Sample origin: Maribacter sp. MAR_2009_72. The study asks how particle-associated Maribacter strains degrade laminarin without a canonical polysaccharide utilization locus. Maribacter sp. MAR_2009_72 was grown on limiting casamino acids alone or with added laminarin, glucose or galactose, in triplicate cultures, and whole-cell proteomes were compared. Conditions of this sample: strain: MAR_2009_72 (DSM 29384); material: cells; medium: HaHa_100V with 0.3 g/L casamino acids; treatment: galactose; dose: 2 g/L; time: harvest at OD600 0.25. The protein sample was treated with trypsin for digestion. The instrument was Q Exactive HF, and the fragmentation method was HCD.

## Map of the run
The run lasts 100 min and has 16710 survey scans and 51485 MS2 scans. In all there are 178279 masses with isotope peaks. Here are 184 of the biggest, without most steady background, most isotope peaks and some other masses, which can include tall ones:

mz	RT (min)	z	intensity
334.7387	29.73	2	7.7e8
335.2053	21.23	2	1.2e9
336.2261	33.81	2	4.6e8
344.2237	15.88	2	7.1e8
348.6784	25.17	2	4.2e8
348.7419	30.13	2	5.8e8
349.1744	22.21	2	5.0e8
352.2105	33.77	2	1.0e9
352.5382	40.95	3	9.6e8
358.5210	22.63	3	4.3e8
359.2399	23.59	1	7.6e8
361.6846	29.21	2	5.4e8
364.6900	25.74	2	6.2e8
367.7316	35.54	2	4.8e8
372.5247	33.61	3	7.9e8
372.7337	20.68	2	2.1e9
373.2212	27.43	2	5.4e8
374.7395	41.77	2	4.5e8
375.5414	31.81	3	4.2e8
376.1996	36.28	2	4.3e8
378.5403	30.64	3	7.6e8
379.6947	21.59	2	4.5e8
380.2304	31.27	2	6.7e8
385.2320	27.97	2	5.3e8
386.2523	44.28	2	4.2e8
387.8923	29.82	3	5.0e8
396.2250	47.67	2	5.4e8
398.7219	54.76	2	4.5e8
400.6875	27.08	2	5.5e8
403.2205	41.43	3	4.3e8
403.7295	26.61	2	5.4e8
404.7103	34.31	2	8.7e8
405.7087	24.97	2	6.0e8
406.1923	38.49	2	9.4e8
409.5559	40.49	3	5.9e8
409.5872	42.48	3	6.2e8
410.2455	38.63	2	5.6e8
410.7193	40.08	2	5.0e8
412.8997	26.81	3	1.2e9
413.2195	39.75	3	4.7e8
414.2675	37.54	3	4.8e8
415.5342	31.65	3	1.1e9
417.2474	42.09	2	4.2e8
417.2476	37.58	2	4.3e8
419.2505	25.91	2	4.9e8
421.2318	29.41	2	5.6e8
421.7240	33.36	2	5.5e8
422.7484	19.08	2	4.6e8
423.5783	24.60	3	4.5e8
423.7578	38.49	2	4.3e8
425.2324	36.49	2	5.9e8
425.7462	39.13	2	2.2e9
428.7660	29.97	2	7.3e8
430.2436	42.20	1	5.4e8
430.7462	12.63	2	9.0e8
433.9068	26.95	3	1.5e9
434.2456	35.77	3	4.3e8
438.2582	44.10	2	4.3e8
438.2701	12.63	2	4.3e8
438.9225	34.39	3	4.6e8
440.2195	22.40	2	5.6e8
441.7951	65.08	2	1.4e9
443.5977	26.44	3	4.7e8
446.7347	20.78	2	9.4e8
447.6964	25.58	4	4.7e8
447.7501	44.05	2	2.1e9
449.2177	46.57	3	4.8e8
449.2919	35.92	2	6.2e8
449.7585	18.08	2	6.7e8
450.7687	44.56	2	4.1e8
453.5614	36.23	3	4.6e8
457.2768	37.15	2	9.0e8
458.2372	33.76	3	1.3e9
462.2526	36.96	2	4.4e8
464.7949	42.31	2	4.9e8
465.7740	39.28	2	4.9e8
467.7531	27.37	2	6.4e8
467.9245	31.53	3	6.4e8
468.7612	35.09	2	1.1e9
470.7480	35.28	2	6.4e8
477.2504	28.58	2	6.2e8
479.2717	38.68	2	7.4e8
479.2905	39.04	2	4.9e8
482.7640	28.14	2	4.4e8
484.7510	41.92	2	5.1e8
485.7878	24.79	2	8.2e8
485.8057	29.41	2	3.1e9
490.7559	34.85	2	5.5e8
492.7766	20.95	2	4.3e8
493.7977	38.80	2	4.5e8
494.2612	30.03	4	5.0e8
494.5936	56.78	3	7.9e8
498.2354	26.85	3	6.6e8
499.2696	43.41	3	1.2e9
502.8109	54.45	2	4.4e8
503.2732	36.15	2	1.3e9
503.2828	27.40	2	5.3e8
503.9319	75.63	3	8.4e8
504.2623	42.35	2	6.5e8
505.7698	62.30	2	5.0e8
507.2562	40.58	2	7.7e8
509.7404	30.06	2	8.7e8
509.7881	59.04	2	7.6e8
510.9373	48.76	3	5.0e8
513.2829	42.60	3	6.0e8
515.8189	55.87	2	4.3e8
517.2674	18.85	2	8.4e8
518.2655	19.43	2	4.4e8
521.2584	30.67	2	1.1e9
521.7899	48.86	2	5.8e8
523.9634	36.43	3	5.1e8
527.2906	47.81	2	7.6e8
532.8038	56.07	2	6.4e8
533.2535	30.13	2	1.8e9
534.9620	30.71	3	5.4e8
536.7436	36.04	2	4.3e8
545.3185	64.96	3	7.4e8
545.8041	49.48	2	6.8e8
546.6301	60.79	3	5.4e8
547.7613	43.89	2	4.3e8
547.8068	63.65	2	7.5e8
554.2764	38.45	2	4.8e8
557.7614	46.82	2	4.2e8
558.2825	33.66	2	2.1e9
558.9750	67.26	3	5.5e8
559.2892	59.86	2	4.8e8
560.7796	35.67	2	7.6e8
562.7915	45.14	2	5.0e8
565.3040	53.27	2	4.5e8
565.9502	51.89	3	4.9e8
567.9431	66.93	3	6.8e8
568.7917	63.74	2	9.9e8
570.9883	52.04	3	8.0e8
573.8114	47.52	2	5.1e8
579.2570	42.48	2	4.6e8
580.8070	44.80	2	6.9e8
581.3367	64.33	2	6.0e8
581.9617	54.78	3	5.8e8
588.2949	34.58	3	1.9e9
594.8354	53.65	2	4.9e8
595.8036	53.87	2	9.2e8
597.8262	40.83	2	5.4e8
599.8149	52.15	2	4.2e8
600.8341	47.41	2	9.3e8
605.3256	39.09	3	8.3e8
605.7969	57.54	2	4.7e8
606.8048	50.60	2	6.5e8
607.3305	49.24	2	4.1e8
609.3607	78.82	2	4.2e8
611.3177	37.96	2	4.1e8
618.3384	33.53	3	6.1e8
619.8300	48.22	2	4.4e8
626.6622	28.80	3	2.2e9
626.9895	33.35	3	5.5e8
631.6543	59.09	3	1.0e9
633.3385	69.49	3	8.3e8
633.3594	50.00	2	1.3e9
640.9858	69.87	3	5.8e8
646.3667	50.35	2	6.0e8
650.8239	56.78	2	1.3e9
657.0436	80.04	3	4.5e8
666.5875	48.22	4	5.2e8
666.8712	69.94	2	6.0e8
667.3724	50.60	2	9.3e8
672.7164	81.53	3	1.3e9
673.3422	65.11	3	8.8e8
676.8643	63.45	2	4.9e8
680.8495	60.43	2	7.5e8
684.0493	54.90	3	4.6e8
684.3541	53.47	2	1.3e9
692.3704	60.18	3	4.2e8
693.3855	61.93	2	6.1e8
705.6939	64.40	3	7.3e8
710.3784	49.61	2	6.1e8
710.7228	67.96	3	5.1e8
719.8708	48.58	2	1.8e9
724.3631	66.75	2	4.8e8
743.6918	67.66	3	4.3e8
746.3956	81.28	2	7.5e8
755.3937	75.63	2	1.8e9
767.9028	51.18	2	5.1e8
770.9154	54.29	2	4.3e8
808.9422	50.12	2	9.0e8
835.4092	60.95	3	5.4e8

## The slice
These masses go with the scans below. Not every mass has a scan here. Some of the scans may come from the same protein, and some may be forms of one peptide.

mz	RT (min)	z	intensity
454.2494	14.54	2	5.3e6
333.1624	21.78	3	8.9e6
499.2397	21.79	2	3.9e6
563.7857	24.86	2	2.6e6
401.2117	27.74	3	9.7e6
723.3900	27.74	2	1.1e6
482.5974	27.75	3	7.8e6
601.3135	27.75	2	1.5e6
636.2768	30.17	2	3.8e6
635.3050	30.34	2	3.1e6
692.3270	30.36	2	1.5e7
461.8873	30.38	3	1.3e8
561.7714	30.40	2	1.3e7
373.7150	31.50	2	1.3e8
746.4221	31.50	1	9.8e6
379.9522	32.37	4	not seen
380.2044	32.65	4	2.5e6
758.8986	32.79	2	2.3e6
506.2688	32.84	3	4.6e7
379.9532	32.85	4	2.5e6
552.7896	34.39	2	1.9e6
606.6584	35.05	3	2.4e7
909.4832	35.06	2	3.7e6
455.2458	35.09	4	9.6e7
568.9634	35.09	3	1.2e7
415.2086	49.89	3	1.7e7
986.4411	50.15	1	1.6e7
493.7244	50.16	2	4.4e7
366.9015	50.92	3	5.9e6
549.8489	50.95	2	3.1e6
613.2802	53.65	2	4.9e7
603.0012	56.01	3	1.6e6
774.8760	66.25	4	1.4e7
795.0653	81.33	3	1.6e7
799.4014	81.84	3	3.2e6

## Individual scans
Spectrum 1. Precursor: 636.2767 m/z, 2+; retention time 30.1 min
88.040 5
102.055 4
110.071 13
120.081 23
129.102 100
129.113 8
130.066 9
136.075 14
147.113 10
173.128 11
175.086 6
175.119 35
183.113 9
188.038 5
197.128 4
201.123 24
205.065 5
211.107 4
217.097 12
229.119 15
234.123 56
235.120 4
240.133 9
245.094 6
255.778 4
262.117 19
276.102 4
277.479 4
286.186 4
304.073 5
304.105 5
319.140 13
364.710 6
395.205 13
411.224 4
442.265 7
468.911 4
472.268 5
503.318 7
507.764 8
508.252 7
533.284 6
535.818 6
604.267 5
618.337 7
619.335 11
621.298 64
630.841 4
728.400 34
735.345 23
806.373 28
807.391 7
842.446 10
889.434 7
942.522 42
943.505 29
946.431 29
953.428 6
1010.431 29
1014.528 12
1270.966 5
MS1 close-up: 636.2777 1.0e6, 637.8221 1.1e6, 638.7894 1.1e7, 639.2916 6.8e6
Fragment annotation: y1 = 175.119, y3 = 395.205, y5 = 621.298, y6 = 735.345, y7 = 806.373, y8 = 953.428, y9 = 1010.431, b2 = 262.117, b3 = 319.140, y5-NH3 = 604.267, y9-CH4SO = 946.431, b2-NH3 = 245.094, a2 = 234.123, GM(+15.99)A internal = 276.102, imm. E = 102.055, imm. F = 120.081, imm. R = 129.113, imm. Y = 136.075
Rank 1: NFGM(+15.99)ANPEGYR (0.99)
From: Acetyl-coenzyme A carboxylase carboxyl transferase subunit alpha (accA, A0ABY0UK39, Maribacter dokdonensis)

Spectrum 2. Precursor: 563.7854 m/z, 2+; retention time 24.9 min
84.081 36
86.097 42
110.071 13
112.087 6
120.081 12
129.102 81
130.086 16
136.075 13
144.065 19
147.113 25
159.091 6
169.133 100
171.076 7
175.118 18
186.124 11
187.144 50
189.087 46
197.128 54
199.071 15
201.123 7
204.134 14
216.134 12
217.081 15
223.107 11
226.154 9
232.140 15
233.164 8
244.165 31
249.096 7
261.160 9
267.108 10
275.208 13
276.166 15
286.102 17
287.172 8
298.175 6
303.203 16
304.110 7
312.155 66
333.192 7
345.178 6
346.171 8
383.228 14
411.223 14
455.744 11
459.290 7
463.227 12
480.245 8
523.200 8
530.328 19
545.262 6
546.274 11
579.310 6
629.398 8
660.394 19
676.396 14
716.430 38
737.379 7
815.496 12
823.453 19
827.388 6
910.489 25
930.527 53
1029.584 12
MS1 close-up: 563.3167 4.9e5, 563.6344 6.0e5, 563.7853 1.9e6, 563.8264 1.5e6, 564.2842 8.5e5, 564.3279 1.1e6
Fragment annotation: y1 = 147.113, y2 = 275.208, y5 = 660.394, y6 = 823.453, y7 = 910.489, y7^2+ = 455.744, b2 = 217.081, b3 = 304.110, y1-H2O = 129.102, y1-NH3 = 130.086, b2-H2O = 199.071, b3-H2O = 286.102, a2 = 189.087, SYE(+14.02)E internal = 523.200, imm. K-NH3 = 84.081, imm. L/I = 86.097, imm. Y = 136.075
Rank 1: DTSYE(+14.02)EIKK (0.45); alternatively DTSYEE(+14.02)IKK (0.40)
The doubt is over which residue is modified.

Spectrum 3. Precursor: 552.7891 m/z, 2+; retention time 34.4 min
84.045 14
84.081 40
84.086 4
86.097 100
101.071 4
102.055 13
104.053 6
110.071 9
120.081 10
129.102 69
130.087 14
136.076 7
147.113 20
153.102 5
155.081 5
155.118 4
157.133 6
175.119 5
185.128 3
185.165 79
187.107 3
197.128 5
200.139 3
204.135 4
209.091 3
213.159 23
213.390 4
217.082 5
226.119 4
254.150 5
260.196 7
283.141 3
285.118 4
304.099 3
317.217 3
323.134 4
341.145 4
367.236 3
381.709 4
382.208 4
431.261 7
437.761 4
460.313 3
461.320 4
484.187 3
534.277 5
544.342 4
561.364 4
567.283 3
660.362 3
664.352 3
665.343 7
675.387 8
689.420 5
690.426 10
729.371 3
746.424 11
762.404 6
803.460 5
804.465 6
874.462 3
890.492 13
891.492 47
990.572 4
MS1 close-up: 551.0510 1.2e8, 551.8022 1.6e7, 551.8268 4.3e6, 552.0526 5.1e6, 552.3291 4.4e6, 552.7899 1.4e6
Fragment annotation: y1 = 147.113, y2 = 204.135, y3 = 317.217, y5 = 431.261, y6 = 544.342, y7 = 675.387, y8 = 746.424, y9^2+ = 437.761, y1-H2O = 129.102, y1-NH3 = 130.087, y2-NH3 = 187.107, b3-H2O = 341.145, imm. K-NH3 = 84.081, imm. L/I = 86.097, imm. M = 104.053
Rank 1: DDKAMIGGLGK (0.99)
From: Acetyl-coenzyme A carboxylase carboxyl transferase subunit alpha (accA, A0ABY0UK39, Maribacter dokdonensis)

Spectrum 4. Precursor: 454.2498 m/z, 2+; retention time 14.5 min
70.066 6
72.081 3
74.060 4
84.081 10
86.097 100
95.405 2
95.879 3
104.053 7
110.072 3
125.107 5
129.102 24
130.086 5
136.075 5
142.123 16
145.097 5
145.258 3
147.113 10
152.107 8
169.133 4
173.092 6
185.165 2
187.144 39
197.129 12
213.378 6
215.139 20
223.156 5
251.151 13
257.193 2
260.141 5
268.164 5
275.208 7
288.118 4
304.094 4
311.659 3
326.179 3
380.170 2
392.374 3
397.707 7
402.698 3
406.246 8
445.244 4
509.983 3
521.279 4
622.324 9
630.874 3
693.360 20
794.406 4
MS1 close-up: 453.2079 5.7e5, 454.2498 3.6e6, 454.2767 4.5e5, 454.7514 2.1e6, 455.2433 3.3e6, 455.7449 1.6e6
Fragment annotation: y1 = 147.113, y2 = 275.208, y3 = 406.246, y4 = 521.279, y5 = 622.324, y6 = 693.360, y7 = 794.406, y7^2+ = 397.707, b2 = 215.139, y1-H2O = 129.102, y1-NH3 = 130.086, b2-H2O = 197.129, b3-H2O = 268.164, a2 = 187.144, precursor-H2O^2+ = 445.244, TA-CO internal = 145.097, TA internal = 173.092, MK internal = 260.141, ATD internal = 288.118, imm. T = 74.060, imm. K-NH3 = 84.081, imm. L/I = 86.097, imm. M = 104.053
Rank 1: LTATDMKK (0.99)
From: Acetyl-coenzyme A carboxylase carboxyl transferase subunit alpha (accA, A0ABY0UK39, Maribacter dokdonensis)

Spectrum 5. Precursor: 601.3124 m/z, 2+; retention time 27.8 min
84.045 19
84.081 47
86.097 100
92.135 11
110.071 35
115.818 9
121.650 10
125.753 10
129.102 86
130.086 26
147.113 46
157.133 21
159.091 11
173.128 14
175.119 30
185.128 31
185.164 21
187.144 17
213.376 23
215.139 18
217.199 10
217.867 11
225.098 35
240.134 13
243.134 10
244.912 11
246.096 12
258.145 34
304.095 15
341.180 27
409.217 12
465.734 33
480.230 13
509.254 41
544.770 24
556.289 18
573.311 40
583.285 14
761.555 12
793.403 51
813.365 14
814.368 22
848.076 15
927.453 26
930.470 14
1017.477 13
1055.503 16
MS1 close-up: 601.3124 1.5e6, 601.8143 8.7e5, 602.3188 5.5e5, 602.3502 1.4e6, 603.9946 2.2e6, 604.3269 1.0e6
Fragment annotation: y1 = 147.113, y6 = 793.403, y7 = 930.470, y7^2+ = 465.734, y9^2+ = 544.770, b4 = 409.217, b5 = 556.289, b7 = 814.368, b8 = 927.453, b9 = 1055.503, y1-H2O = 129.102, y1-NH3 = 130.086, y2-NH3 = 258.145, a2 = 173.128, EL-CO internal = 215.139, EL internal = 243.134, imm. E-H2O = 84.045, imm. K-NH3 = 84.081, imm. L/I = 86.097, imm. H = 110.071
Rank 1: ISAHFEELQK (0.95)
From: Acetyl-coenzyme A carboxylase carboxyl transferase subunit alpha (accA, A0ABY0UK39, Maribacter dokdonensis)

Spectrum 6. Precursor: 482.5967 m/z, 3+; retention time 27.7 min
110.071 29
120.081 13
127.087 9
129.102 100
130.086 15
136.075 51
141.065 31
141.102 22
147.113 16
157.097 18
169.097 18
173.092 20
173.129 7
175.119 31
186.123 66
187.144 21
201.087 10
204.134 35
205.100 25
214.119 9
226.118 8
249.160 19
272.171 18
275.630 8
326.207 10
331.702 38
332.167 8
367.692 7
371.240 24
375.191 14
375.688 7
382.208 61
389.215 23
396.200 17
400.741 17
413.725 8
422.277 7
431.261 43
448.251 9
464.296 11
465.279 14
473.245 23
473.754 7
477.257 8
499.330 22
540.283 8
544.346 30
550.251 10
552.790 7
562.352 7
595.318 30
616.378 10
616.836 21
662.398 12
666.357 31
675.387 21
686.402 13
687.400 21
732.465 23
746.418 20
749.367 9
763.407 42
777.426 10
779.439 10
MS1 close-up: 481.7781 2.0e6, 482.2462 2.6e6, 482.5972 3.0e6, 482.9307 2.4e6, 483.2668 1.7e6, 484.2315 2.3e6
Against scan 3, this peptide measures about 341.20 Da heavier. Recurring here: scan 3's y1, y2, y5, y6, y7 and y8.
Fragment annotation: y1 = 147.113, y2 = 204.134, y5 = 431.261, y6 = 544.346, y7 = 675.387, y8 = 746.418, y11^2+ = 552.790, y12^2+ = 616.836, b2 = 214.119, y1-H2O = 129.102, y1-NH3 = 130.086, a2 = 186.123
Rank 1: NVKDDKAMIGGLGK (0.99)
From: a variant or close relative of Acetyl-coenzyme A carboxylase carboxyl transferase subunit alpha (accA, A0ABY0UK39, Maribacter dokdonensis)

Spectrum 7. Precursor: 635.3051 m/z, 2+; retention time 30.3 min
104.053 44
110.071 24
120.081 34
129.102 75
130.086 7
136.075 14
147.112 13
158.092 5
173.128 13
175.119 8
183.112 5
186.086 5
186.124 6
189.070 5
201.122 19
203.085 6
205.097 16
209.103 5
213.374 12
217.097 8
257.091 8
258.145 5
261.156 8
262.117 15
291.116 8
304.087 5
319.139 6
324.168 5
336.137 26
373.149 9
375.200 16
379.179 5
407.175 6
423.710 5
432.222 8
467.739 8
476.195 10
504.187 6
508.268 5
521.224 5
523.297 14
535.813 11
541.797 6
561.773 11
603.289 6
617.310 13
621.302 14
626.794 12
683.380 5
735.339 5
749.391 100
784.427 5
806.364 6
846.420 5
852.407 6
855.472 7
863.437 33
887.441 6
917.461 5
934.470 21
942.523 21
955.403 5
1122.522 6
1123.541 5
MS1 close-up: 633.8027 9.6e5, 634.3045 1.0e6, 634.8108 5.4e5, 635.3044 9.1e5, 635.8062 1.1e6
Fragment annotation: y1 = 147.112, y4 = 523.297, y6 = 749.391, y6^2+ = 375.200, y7 = 863.437, y7^2+ = 432.222, y8 = 934.470, y8^2+ = 467.739, y10 = 1122.522, y10^2+ = 561.773, b2 = 205.097, b3 = 336.137, b4 = 407.175, y1-H2O = 129.102, y1-NH3 = 130.086, y7-NH3^2+ = 423.710, b5-NH3 = 504.187, a4 = 379.179, precursor-NH3^2+ = 626.794, AN-CO internal = 158.092, AN internal = 186.086, GM internal = 189.070, MA internal = 203.085, PEGYR internal = 603.289, imm. M = 104.053, imm. F = 120.081, imm. Y = 136.075
Rank 1: FGMANPEGYRK (0.99)
From: Acetyl-coenzyme A carboxylase carboxyl transferase subunit alpha (accA, A0ABY0UK39, Maribacter dokdonensis)

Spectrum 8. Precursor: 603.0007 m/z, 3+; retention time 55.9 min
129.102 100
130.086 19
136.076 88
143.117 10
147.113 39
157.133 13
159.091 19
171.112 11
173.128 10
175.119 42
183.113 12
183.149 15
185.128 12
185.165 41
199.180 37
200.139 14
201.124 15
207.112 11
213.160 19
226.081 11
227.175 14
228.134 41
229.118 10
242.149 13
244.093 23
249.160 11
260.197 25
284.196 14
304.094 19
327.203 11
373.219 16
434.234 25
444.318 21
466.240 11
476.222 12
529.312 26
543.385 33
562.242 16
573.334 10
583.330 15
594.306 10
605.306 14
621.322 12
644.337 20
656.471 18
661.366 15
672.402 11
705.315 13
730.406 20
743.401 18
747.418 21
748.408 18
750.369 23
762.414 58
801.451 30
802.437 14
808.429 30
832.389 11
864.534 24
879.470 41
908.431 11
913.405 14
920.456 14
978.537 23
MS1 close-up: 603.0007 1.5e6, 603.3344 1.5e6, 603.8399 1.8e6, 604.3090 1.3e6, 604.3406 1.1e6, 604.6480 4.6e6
Fragment annotation: y1 = 147.113, y2 = 260.197, y4 = 444.318, y5 = 543.385, y6 = 656.471, y10^2+ = 529.312, b5 = 621.322, b6 = 750.369, b8 = 908.431, y1-H2O = 129.102, y1-NH3 = 130.086, LVA internal = 284.196, imm. Y = 136.076
Rank 1: KVTYEETGNELVAILK (0.99)
Probable co-eluting peptide: LNVAFNLTASR [z=2] - y1 = 175.119, b2 = 228.134, b3 = 327.203, y4 = 434.234, y6 = 661.366, y7 = 808.429, y8 = 879.470, y9 = 978.537

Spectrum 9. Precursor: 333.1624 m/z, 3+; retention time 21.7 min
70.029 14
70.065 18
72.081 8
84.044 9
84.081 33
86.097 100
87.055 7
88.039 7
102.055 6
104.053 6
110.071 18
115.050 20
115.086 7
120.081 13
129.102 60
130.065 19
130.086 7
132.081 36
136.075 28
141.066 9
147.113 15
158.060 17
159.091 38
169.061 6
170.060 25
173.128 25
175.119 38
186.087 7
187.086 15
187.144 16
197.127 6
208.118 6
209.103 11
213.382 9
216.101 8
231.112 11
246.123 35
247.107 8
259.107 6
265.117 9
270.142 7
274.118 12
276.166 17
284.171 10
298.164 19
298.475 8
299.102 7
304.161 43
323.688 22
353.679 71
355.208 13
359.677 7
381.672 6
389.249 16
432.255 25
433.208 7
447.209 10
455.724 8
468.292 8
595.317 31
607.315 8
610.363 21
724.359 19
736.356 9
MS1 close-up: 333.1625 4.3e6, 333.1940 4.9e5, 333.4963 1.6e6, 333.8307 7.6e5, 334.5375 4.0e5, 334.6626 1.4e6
Fragment annotation: y1 = 175.119, y2 = 304.161, y3 = 432.255, y4 = 595.317, y4^2+ = 298.164, y5 = 724.359, y6^2+ = 455.724, b2 = 274.118, y3-NH3^2+ = 208.118, y5-H2O^2+ = 353.679, y6-NH3^2+ = 447.209, a2 = 246.123, imm. E-H2O = 84.044, imm. K-NH3 = 84.081, imm. E = 102.055, imm. Y = 136.075, imm. W = 159.091
Rank 1: SWEYKER (0.99)
From: Acetyl-coenzyme A carboxylase carboxyl transferase subunit alpha (accA, A0ABY0UK39, Maribacter dokdonensis)

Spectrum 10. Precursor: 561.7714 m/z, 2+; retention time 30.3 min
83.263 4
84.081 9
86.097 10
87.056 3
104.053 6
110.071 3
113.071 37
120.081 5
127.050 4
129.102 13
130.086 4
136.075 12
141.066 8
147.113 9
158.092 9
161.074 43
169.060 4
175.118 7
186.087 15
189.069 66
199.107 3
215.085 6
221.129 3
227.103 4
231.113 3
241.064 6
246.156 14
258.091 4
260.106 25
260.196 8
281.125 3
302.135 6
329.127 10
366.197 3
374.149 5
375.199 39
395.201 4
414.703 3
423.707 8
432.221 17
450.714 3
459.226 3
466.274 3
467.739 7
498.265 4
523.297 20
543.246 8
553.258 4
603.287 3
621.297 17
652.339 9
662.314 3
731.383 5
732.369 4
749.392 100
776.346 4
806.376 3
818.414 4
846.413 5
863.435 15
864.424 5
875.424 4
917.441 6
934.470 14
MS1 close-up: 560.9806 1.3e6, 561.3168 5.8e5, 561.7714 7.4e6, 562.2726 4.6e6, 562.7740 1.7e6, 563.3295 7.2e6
Against scan 7, this peptide measures about 147.07 Da lighter. The peaks in common include that scan's y1, y4, y6, y6^2+, y7, y7^2+, y8 and y8^2+. Moved by the same mass: scan 7's b3 to 189.069 (b2 here), b4 to 260.106 (b3 here).
Fragment annotation: y1 = 147.113, y3 = 466.274, y4 = 523.297, y5 = 652.339, y6 = 749.392, y6^2+ = 375.199, y7 = 863.435, y7^2+ = 432.221, y8 = 934.470, y8^2+ = 467.739, b2 = 189.069, b3 = 260.106, b4 = 374.149, y1-H2O = 129.102, y1-NH3 = 130.086, y6-H2O = 731.383, y6-NH3 = 732.369, y6-H2O^2+ = 366.197, y7-NH3 = 846.413, y7-NH3^2+ = 423.707, y8-NH3 = 917.441, y8-NH3^2+ = 459.226, a2 = 161.074, precursor-NH3^2+ = 553.258, AN-CO internal = 158.092, AN internal = 186.087, PE-CO internal = 199.107, PE internal = 227.103, PEGYR internal = 603.287, imm. K-NH3 = 84.081, imm. N = 87.056, imm. M = 104.053, imm. Y = 136.075
Rank 1: GMANPEGYRK (0.99)
From: Acetyl-coenzyme A carboxylase carboxyl transferase subunit alpha (accA, A0ABY0UK39, Maribacter dokdonensis)

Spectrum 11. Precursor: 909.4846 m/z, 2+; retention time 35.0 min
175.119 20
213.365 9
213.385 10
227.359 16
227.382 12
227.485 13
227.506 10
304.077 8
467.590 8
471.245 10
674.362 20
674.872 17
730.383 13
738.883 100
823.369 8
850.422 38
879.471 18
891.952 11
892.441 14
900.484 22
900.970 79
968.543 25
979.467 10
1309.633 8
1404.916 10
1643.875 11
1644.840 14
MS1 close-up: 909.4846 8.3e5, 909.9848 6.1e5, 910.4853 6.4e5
Fragment annotation: y1 = 175.119, y9 = 850.422, y10 = 979.467, y13^2+ = 674.362, y14^2+ = 738.883, b4 = 471.245, b8 = 968.543, b16 = 1643.875, y14-NH3^2+ = 730.383, precursor-H2O^2+ = 900.484, precursor-NH3^2+ = 900.970
Rank 1: LIDEIVREPAGGAHANR (0.90)
From: a variant or close relative of Acetyl-coenzyme A carboxylase carboxyl transferase subunit alpha (accA, A0ABY0UK39, Maribacter dokdonensis)

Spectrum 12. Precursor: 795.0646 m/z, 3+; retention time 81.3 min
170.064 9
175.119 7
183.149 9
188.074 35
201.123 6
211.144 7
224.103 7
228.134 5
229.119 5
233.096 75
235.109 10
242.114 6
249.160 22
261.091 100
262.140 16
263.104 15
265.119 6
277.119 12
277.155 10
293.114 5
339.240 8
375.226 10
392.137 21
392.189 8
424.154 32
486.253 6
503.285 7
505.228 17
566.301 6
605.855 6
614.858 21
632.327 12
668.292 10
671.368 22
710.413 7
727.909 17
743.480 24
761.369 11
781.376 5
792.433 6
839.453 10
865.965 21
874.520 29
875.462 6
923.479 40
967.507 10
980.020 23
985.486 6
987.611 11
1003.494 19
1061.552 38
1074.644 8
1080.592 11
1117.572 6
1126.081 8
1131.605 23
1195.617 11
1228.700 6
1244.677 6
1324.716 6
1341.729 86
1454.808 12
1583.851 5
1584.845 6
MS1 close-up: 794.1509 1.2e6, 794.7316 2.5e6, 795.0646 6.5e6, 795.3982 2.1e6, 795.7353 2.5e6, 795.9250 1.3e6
Fragment annotation: y2 = 262.140, y3 = 375.226, y4 = 503.285, y5 = 632.327, y6 = 761.369, y8 = 1003.494, y9^2+ = 566.301, y10 = 1244.677, y11 = 1341.729, y11^2+ = 671.368, y12 = 1454.808, y12^2+ = 727.909, y13 = 1583.851, y13^2+ = 792.433, y14^2+ = 865.965, y15^2+ = 923.479, y16^2+ = 980.020, y17^2+ = 1061.552, y18^2+ = 1126.081, b2 = 261.091, b3 = 424.154, y4-NH3 = 486.253, y8-H2O = 985.486, y11-NH3 = 1324.716, y18-NH3^2+ = 1117.572, a2 = 233.096, LP-CO internal = 183.149, LD-CO internal = 201.123, LP internal = 211.144, LD internal = 229.119, DF-CO internal = 235.109, YL-CO internal = 249.160, DF internal = 263.104, EY-CO internal = 265.119, FE internal = 277.119, YL internal = 277.155, EY internal = 293.114, PIK internal = 339.240, LDFE internal = 505.228, PIKELE internal = 710.413, y13 iso1 = 1584.845
Rank 1: MEYLDFELPIKELEEQLDK as its M+1 isotope (0.99)
From: Acetyl-coenzyme A carboxylase carboxyl transferase subunit alpha (accA, A0ABY0UK39, Maribacter dokdonensis)

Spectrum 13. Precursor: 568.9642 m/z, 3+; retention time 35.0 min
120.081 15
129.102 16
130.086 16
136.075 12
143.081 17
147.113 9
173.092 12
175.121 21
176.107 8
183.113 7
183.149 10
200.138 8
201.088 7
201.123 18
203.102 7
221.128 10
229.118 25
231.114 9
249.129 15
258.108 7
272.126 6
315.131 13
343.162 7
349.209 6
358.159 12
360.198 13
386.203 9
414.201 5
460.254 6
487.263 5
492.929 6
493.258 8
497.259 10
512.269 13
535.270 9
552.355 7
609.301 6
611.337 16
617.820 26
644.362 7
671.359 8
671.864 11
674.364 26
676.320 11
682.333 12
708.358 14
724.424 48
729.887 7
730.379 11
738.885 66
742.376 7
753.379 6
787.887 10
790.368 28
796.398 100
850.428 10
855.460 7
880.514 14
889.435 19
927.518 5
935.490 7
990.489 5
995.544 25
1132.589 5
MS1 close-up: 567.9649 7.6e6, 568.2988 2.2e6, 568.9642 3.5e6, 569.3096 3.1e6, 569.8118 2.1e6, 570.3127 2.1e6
Relative to scan 11, the neutral mass is about 113.08 Da lighter. Shared peaks include that scan's y1, y9, y13^2+ and y14^2+. Shifted by that mass: scan 11's b4 to 358.159 (b3 here), b8 to 855.460 (b7 here).
Fragment annotation: y1 = 175.121, y3 = 360.198, y4 = 497.259, y4^2+ = 249.129, y7 = 682.333, y8 = 753.379, y9 = 850.428, y12^2+ = 617.820, y13^2+ = 674.364, y14^2+ = 738.885, y14^3+ = 492.929, y15^2+ = 796.398, b2 = 229.118, b3 = 358.159, b7 = 855.460, b9^2+ = 512.269, y12-NH3^2+ = 609.301, y14-H2O^2+ = 729.887, y14-NH3^2+ = 730.379, y15-NH3^2+ = 787.887, b8-NH3 = 935.490, a2 = 201.123
Rank 1: IDEIVREPAGGAHANR (0.99)
From: a variant or close relative of Acetyl-coenzyme A carboxylase carboxyl transferase subunit alpha (accA, A0ABY0UK39, Maribacter dokdonensis)

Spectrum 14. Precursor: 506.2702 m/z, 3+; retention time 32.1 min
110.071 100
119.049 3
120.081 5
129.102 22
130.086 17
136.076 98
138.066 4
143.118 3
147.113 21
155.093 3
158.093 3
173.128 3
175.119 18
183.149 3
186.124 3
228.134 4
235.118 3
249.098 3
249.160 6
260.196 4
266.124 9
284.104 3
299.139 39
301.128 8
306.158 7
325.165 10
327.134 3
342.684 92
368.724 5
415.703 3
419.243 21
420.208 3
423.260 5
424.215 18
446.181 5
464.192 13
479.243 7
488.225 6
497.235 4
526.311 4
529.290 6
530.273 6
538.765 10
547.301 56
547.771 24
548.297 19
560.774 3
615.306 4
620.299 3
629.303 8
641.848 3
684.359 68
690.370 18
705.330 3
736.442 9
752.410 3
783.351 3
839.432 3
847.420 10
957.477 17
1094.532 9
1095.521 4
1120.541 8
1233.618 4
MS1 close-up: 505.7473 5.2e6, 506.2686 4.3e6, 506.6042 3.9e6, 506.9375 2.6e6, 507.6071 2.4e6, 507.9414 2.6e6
Fragment annotation: y1 = 147.113, y2 = 260.196, y3 = 423.260, y6 = 752.410, y10^2+ = 641.848, y11^2+ = 690.370, b2 = 235.118, b9 = 1094.532, b9^2+ = 547.771, b10^2+ = 629.303, y1-H2O = 129.102, y1-NH3 = 130.086, b9-H2O^2+ = 538.765, b10-H2O^2+ = 620.299, imm. H = 110.071, imm. Y = 136.076
Rank 1: HPNRPYTLDYIK (0.99)
From: Acetyl-coenzyme A carboxylase carboxyl transferase subunit alpha (accA, A0ABY0UK39, Maribacter dokdonensis)

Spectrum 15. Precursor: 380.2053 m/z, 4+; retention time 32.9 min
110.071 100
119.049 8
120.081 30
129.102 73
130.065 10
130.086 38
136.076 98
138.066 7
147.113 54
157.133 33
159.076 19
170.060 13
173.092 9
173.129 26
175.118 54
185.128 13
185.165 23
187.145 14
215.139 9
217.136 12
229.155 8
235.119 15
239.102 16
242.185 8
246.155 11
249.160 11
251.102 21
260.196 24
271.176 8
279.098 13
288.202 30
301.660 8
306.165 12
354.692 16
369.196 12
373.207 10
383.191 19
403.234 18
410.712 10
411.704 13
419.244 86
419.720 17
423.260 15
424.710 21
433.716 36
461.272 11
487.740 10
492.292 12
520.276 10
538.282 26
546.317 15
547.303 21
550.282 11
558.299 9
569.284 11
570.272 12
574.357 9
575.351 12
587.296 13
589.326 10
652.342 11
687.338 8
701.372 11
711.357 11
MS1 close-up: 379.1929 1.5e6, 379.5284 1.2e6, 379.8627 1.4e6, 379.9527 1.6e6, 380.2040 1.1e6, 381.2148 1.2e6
Fragment annotation: y1 = 147.113, y2 = 260.196, y3 = 423.260, y4 = 538.282, b2 = 235.119, b5^2+ = 301.660, b6^2+ = 383.191, b7^2+ = 433.716, y1-H2O = 129.102, y1-NH3 = 130.086, y2-H2O = 242.185, y4-H2O = 520.276, b7-H2O^2+ = 424.710, imm. H = 110.071, imm. Y = 136.076
Rank 1: HPNRPYTLDYIK as its M+1 isotope (0.99)
From: Acetyl-coenzyme A carboxylase carboxyl transferase subunit alpha (accA, A0ABY0UK39, Maribacter dokdonensis)

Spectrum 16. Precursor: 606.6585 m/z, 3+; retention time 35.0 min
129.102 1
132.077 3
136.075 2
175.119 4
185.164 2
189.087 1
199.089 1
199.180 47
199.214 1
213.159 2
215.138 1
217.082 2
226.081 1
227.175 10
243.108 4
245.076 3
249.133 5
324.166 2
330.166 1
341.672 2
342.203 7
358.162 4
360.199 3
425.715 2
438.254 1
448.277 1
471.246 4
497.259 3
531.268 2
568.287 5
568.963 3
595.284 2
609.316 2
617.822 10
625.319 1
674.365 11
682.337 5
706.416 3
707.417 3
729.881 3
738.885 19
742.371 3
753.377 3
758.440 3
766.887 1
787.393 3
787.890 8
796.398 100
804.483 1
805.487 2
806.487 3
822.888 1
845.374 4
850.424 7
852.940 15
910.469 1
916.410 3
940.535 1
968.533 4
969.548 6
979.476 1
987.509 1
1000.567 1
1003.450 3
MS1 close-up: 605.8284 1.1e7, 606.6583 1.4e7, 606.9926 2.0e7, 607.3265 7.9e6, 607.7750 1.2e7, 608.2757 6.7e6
The same neutral mass as scan 11, at another charge and at about the same time. Shared peaks include that scan's b4, b8, y1, y9, y10, y13^2+ and y14^2+.
Fragment annotation: y1 = 175.119, y3 = 360.199, y4 = 497.259, y4^2+ = 249.133, y5 = 568.287, y6 = 625.319, y7 = 682.337, y7^2+ = 341.672, y8 = 753.377, y9 = 850.424, y9^2+ = 425.715, y10 = 979.476, y12^2+ = 617.822, y13^2+ = 674.365, y14^2+ = 738.885, y15^2+ = 796.398, y15^3+ = 531.268, y16^2+ = 852.940, y16^3+ = 568.963, b2 = 227.175, b3 = 342.203, b4 = 471.246, b8 = 968.533, b14^2+ = 729.881, y12-NH3^2+ = 609.316, y15-H2O^2+ = 787.393, y15-NH3^2+ = 787.890, a2 = 199.180, IV-CO internal = 185.164, IV internal = 213.159, DE-CO internal = 217.082, DE internal = 245.076, IDE internal = 358.162
Rank 1: LIDEIVREPAGGAHANR (0.99)
From: a variant or close relative of Acetyl-coenzyme A carboxylase carboxyl transferase subunit alpha (accA, A0ABY0UK39, Maribacter dokdonensis)

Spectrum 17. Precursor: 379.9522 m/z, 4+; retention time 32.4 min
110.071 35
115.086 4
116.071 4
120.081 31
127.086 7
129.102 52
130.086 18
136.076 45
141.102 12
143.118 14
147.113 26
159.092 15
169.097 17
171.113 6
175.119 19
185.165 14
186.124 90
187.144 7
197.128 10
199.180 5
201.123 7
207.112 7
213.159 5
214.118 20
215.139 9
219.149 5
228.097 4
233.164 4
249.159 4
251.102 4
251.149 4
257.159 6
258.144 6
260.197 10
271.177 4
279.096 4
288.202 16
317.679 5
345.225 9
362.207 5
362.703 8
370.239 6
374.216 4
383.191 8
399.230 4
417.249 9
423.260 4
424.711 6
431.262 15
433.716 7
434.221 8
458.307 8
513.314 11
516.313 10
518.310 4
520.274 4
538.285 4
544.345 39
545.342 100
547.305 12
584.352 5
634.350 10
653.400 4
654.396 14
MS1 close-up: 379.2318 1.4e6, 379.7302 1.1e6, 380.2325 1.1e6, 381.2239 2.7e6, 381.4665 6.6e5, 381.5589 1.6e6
The same neutral mass as scan 14, at another charge and at about the same time. The peaks in common include scan 14's y1, y2 and y3.
Fragment annotation: y1 = 147.113, y2 = 260.197, y3 = 423.260, y4 = 538.285, b6^2+ = 383.191, b7^2+ = 433.716, y1-H2O = 129.102, y1-NH3 = 130.086, y4-H2O = 520.274, y5-NH3 = 634.350, y5-NH3^2+ = 317.679, b7-H2O^2+ = 424.711, imm. H = 110.071, imm. Y = 136.076
Rank 1: HPNRPYTLDYIK (0.99)
From: Acetyl-coenzyme A carboxylase carboxyl transferase subunit alpha (accA, A0ABY0UK39, Maribacter dokdonensis)

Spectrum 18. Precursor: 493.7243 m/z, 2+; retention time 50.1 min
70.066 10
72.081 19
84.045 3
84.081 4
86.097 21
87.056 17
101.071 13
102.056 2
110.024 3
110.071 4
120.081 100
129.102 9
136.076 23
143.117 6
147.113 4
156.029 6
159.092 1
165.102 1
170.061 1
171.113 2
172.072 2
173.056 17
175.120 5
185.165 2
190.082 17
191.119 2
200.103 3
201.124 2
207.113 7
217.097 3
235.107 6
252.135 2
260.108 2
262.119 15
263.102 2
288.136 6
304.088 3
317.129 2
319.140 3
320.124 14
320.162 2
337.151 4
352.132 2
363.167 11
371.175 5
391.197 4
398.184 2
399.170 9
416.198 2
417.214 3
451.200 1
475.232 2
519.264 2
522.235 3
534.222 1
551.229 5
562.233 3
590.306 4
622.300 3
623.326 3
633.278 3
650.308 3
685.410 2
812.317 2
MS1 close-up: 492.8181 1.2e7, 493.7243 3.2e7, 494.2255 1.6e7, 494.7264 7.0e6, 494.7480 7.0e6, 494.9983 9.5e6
Fragment annotation: y2 = 190.082, y3 = 337.151, b2 = 235.107, b3 = 363.167, b5 = 551.229, y2-H2O = 172.072, y2-NH3 = 173.056, y3-H2O = 319.140, y3-NH3 = 320.124, b2-H2O = 217.097, a2 = 207.113, AQ internal = 200.103, QM internal = 260.108, FN internal = 262.119, MGV internal = 288.136, QMG internal = 317.129, QMGV internal = 416.198, imm. V = 72.081, imm. Q-NH3 = 84.045, imm. N = 87.056, imm. Q = 101.071, imm. F = 120.081, imm. Y = 136.076
Rank 1: YAQMGVFNG (0.99)
From: Acetyl-coenzyme A carboxylase carboxyl transferase subunit alpha (accA, A0ABY0UK39, Maribacter dokdonensis)

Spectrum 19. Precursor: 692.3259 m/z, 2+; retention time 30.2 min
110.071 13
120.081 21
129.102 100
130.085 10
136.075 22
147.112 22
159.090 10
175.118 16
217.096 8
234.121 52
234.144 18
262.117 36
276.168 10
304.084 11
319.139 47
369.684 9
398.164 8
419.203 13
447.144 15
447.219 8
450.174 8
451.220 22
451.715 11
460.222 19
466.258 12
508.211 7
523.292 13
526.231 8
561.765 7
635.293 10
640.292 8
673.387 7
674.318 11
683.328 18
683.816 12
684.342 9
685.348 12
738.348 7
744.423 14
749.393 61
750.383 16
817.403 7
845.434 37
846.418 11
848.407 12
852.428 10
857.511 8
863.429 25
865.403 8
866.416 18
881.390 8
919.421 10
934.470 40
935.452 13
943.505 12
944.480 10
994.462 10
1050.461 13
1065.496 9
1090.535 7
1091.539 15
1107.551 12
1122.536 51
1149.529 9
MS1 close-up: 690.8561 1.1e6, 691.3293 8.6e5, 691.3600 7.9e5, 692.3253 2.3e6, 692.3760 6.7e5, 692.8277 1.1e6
Compared with scan 7, this peptide measures about 114.04 Da heavier. The two peak together, so the shorter may have broken off the longer in the ion source. The peaks in common include that scan's y1, y4, y6, y7, y8, y10 and y10^2+. Shifted by that mass: scan 7's b2 to 319.139 (b3 here), b3 to 450.174 (b4 here).
Fragment annotation: y1 = 147.112, y4 = 523.292, y6 = 749.393, y7 = 863.429, y8 = 934.470, y9 = 1065.496, y10 = 1122.536, y10^2+ = 561.765, y11^2+ = 635.293, b2 = 262.117, b3 = 319.139, b4 = 450.174, y1-H2O = 129.102, y1-NH3 = 130.085, y7-H2O = 845.434, y7-NH3 = 846.418, a2 = 234.121, precursor-H2O^2+ = 683.328, precursor-NH3^2+ = 683.816, NPEG internal = 398.164, imm. F = 120.081, imm. Y = 136.075
Rank 1: NFGMANPEGYRK (0.99)
From: Acetyl-coenzyme A carboxylase carboxyl transferase subunit alpha (accA, A0ABY0UK39, Maribacter dokdonensis)

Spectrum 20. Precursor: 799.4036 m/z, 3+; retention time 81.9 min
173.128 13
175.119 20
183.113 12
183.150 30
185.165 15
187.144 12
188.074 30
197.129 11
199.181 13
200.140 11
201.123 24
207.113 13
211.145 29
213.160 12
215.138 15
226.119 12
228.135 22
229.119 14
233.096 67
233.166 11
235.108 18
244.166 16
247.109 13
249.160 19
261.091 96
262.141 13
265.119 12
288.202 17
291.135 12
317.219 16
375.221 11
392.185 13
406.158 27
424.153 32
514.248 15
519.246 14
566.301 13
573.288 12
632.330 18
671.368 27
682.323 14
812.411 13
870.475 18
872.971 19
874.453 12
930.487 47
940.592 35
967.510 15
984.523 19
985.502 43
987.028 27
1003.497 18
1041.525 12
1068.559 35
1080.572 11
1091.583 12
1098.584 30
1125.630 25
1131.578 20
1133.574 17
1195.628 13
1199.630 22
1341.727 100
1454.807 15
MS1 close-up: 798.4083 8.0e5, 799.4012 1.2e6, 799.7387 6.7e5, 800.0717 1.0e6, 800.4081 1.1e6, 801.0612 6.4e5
Fragment annotation: y2 = 262.141, y3 = 375.221, y5 = 632.330, y7 = 874.453, y8 = 1003.497, y9^2+ = 566.301, y11 = 1341.727, y11^2+ = 671.368, y12 = 1454.807, y14^2+ = 872.971, y15^2+ = 930.487, y16^2+ = 987.028, y17^2+ = 1068.559, b2 = 261.091, b3 = 424.153, a2 = 233.096, LP-CO internal = 183.150, LD-CO internal = 201.123, LP internal = 211.145, LD internal = 229.119, FE(+14.02) internal = 291.135, YLD internal = 392.185, DFE(+14.02) internal = 406.158, LDFE(+14.02) internal = 519.246
Rank 1: MEYLDFE(+14.02)LPIKELEEQLDK (0.85)
From: Acetyl-coenzyme A carboxylase carboxyl transferase subunit alpha (accA, A0ABY0UK39, Maribacter dokdonensis)

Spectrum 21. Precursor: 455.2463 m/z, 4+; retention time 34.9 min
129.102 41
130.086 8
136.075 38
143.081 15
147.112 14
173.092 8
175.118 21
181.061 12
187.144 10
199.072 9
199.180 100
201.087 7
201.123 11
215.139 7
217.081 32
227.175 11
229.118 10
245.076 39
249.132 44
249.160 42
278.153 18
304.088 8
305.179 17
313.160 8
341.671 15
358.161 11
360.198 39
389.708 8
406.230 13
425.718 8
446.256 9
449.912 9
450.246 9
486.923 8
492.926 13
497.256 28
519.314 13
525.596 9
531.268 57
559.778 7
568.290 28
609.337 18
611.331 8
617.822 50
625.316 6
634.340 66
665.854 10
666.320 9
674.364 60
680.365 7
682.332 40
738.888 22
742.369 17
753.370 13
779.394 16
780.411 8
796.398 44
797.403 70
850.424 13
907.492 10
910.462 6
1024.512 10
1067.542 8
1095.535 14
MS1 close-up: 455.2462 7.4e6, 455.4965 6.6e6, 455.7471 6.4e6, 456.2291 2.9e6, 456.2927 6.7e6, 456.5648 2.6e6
Same neutral mass as scan 11, at another charge and at about the same time. The peaks in common include that scan's y1, y9, y13^2+ and y14^2+.
Fragment annotation: y1 = 175.118, y3 = 360.198, y4 = 497.256, y4^2+ = 249.132, y5 = 568.290, y6 = 625.316, y6^2+ = 313.160, y7 = 682.332, y7^2+ = 341.671, y8 = 753.370, y9 = 850.424, y9^2+ = 425.718, y12^2+ = 617.822, y13^2+ = 674.364, y13^3+ = 449.912, y14^2+ = 738.888, y14^3+ = 492.926, y15^2+ = 796.398, y15^3+ = 531.268, b2 = 227.175, b14^3+ = 486.923, y11-NH3^2+ = 559.778, y13-NH3^2+ = 665.854, a2 = 199.180, ID-CO internal = 201.123, DE-CO internal = 217.081, ID internal = 229.118, DE internal = 245.076, IDE internal = 358.161, y13^3+ iso1 = 450.246
Rank 1: LIDEIVREPAGGAHANR (0.99)
From: a variant or close relative of Acetyl-coenzyme A carboxylase carboxyl transferase subunit alpha (accA, A0ABY0UK39, Maribacter dokdonensis)
Probable co-eluting peptide: IYDLTTGK [z=2] - y1 = 147.112, y3 = 305.179, y4 = 406.230, y5 = 519.314, y6 = 634.340, y7 = 797.403

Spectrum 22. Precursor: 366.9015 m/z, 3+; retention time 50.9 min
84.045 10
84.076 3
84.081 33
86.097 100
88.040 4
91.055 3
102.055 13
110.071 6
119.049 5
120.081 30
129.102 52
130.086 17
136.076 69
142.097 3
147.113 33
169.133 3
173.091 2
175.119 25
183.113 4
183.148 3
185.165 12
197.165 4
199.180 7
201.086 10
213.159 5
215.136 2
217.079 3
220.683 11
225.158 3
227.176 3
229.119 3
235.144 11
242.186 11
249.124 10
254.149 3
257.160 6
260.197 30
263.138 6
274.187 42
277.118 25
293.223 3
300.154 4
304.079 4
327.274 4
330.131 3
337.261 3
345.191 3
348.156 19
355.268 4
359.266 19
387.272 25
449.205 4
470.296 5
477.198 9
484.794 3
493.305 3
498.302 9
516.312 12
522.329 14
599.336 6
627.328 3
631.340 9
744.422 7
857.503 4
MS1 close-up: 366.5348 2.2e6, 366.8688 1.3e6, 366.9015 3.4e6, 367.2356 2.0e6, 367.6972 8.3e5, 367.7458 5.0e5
Fragment annotation: y1 = 175.119, y2 = 274.187, y3 = 387.272, y4 = 516.312, y5 = 631.340, y6 = 744.422, y7 = 857.503, y8^2+ = 493.305, b2 = 242.186, b3 = 355.268, y2-NH3 = 257.160, y4-H2O = 498.302, y8-NH3^2+ = 484.794, b2-NH3 = 225.158, b3-H2O = 337.261, b3-H2O^2+ = 169.133, a3 = 327.274, KLID internal = 470.296, imm. E-H2O = 84.045, imm. K-NH3 = 84.081, imm. L/I = 86.097, imm. D = 88.040, imm. E = 102.055
Rank 1: LKLIDEIVR (0.99)
From: a variant or close relative of Acetyl-coenzyme A carboxylase carboxyl transferase subunit alpha (accA, A0ABY0UK39, Maribacter dokdonensis)

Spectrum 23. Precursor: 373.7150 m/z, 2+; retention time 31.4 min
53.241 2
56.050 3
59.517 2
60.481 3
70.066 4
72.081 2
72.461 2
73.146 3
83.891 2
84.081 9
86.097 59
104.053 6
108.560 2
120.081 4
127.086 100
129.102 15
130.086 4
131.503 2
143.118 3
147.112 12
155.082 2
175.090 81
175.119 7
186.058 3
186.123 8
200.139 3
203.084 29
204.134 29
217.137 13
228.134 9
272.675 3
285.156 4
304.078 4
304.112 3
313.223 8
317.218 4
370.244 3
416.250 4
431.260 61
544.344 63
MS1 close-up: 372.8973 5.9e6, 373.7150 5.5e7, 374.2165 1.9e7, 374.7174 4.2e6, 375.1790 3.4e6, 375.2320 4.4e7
Relative to scan 3, this peptide measures about 358.15 Da lighter. Recurring here: scan 3's y1, y2, y3, y5 and y6.
Fragment annotation: y1 = 147.112, y2 = 204.134, y3 = 317.218, y5 = 431.260, y6 = 544.344, y6^2+ = 272.675, b2 = 203.084, y1-H2O = 129.102, y1-NH3 = 130.086, y2-H2O = 186.123, a2 = 175.090, IGG internal = 228.134, GGLG internal = 285.156, imm. K-NH3 = 84.081, imm. L/I = 86.097, imm. M = 104.053
Rank 1: AMIGGLGK (0.85)
From: Acetyl-coenzyme A carboxylase carboxyl transferase subunit alpha (accA, A0ABY0UK39, Maribacter dokdonensis)

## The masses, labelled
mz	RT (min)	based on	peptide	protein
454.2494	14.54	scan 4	LTATDMKK	accA
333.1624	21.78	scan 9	SWEYKER	accA
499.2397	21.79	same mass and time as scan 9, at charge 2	SWEYKER	accA
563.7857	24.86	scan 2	DTSYE(+14.02)EIKK (site uncertain)	-
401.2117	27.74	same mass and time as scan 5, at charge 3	ISAHFEELQK	accA
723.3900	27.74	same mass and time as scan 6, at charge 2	NVKDDKAMIGGLGK	a variant or close relative of accA
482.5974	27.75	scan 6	NVKDDKAMIGGLGK	a variant or close relative of accA
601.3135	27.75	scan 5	ISAHFEELQK	accA
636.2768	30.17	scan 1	NFGM(+15.99)ANPEGYR	accA
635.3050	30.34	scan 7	FGMANPEGYRK	accA
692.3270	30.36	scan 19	NFGMANPEGYRK	accA
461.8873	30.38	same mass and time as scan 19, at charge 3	NFGMANPEGYRK	accA
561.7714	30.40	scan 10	GMANPEGYRK	accA
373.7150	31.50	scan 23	AMIGGLGK	accA
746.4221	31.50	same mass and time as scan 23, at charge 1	AMIGGLGK	accA
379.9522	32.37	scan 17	HPNRPYTLDYIK	accA
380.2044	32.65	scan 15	HPNRPYTLDYIK as its M+1 isotope	accA
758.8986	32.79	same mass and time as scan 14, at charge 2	HPNRPYTLDYIK	accA
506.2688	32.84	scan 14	HPNRPYTLDYIK	accA
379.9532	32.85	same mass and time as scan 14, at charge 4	HPNRPYTLDYIK	accA
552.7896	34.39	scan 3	DDKAMIGGLGK	accA
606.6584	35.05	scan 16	LIDEIVREPAGGAHANR	a variant or close relative of accA
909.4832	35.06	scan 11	LIDEIVREPAGGAHANR	a variant or close relative of accA
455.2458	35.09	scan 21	LIDEIVREPAGGAHANR	a variant or close relative of accA
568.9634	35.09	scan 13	IDEIVREPAGGAHANR	a variant or close relative of accA
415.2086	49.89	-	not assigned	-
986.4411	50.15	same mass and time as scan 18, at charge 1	YAQMGVFNG	accA
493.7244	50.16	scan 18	YAQMGVFNG	accA
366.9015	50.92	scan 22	LKLIDEIVR	a variant or close relative of accA
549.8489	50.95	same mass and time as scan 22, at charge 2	LKLIDEIVR	a variant or close relative of accA
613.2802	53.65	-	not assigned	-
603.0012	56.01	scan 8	KVTYEETGNELVAILK	-
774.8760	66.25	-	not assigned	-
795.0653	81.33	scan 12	MEYLDFELPIKELEEQLDK as its M+1 isotope	accA
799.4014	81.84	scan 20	MEYLDFE(+14.02)LPIKELEEQLDK	accA

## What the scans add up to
- Scans 1, 3, 4, 5, 6, 7, 9, 10, 11, 12, 13, 14, 15, 16, 17, 18, 19, 20, 21, 22 and 23: 16 peptides of Acetyl-coenzyme A carboxylase carboxyl transferase subunit alpha (accA, A0ABY0UK39, Maribacter dokdonensis) or of its close relatives.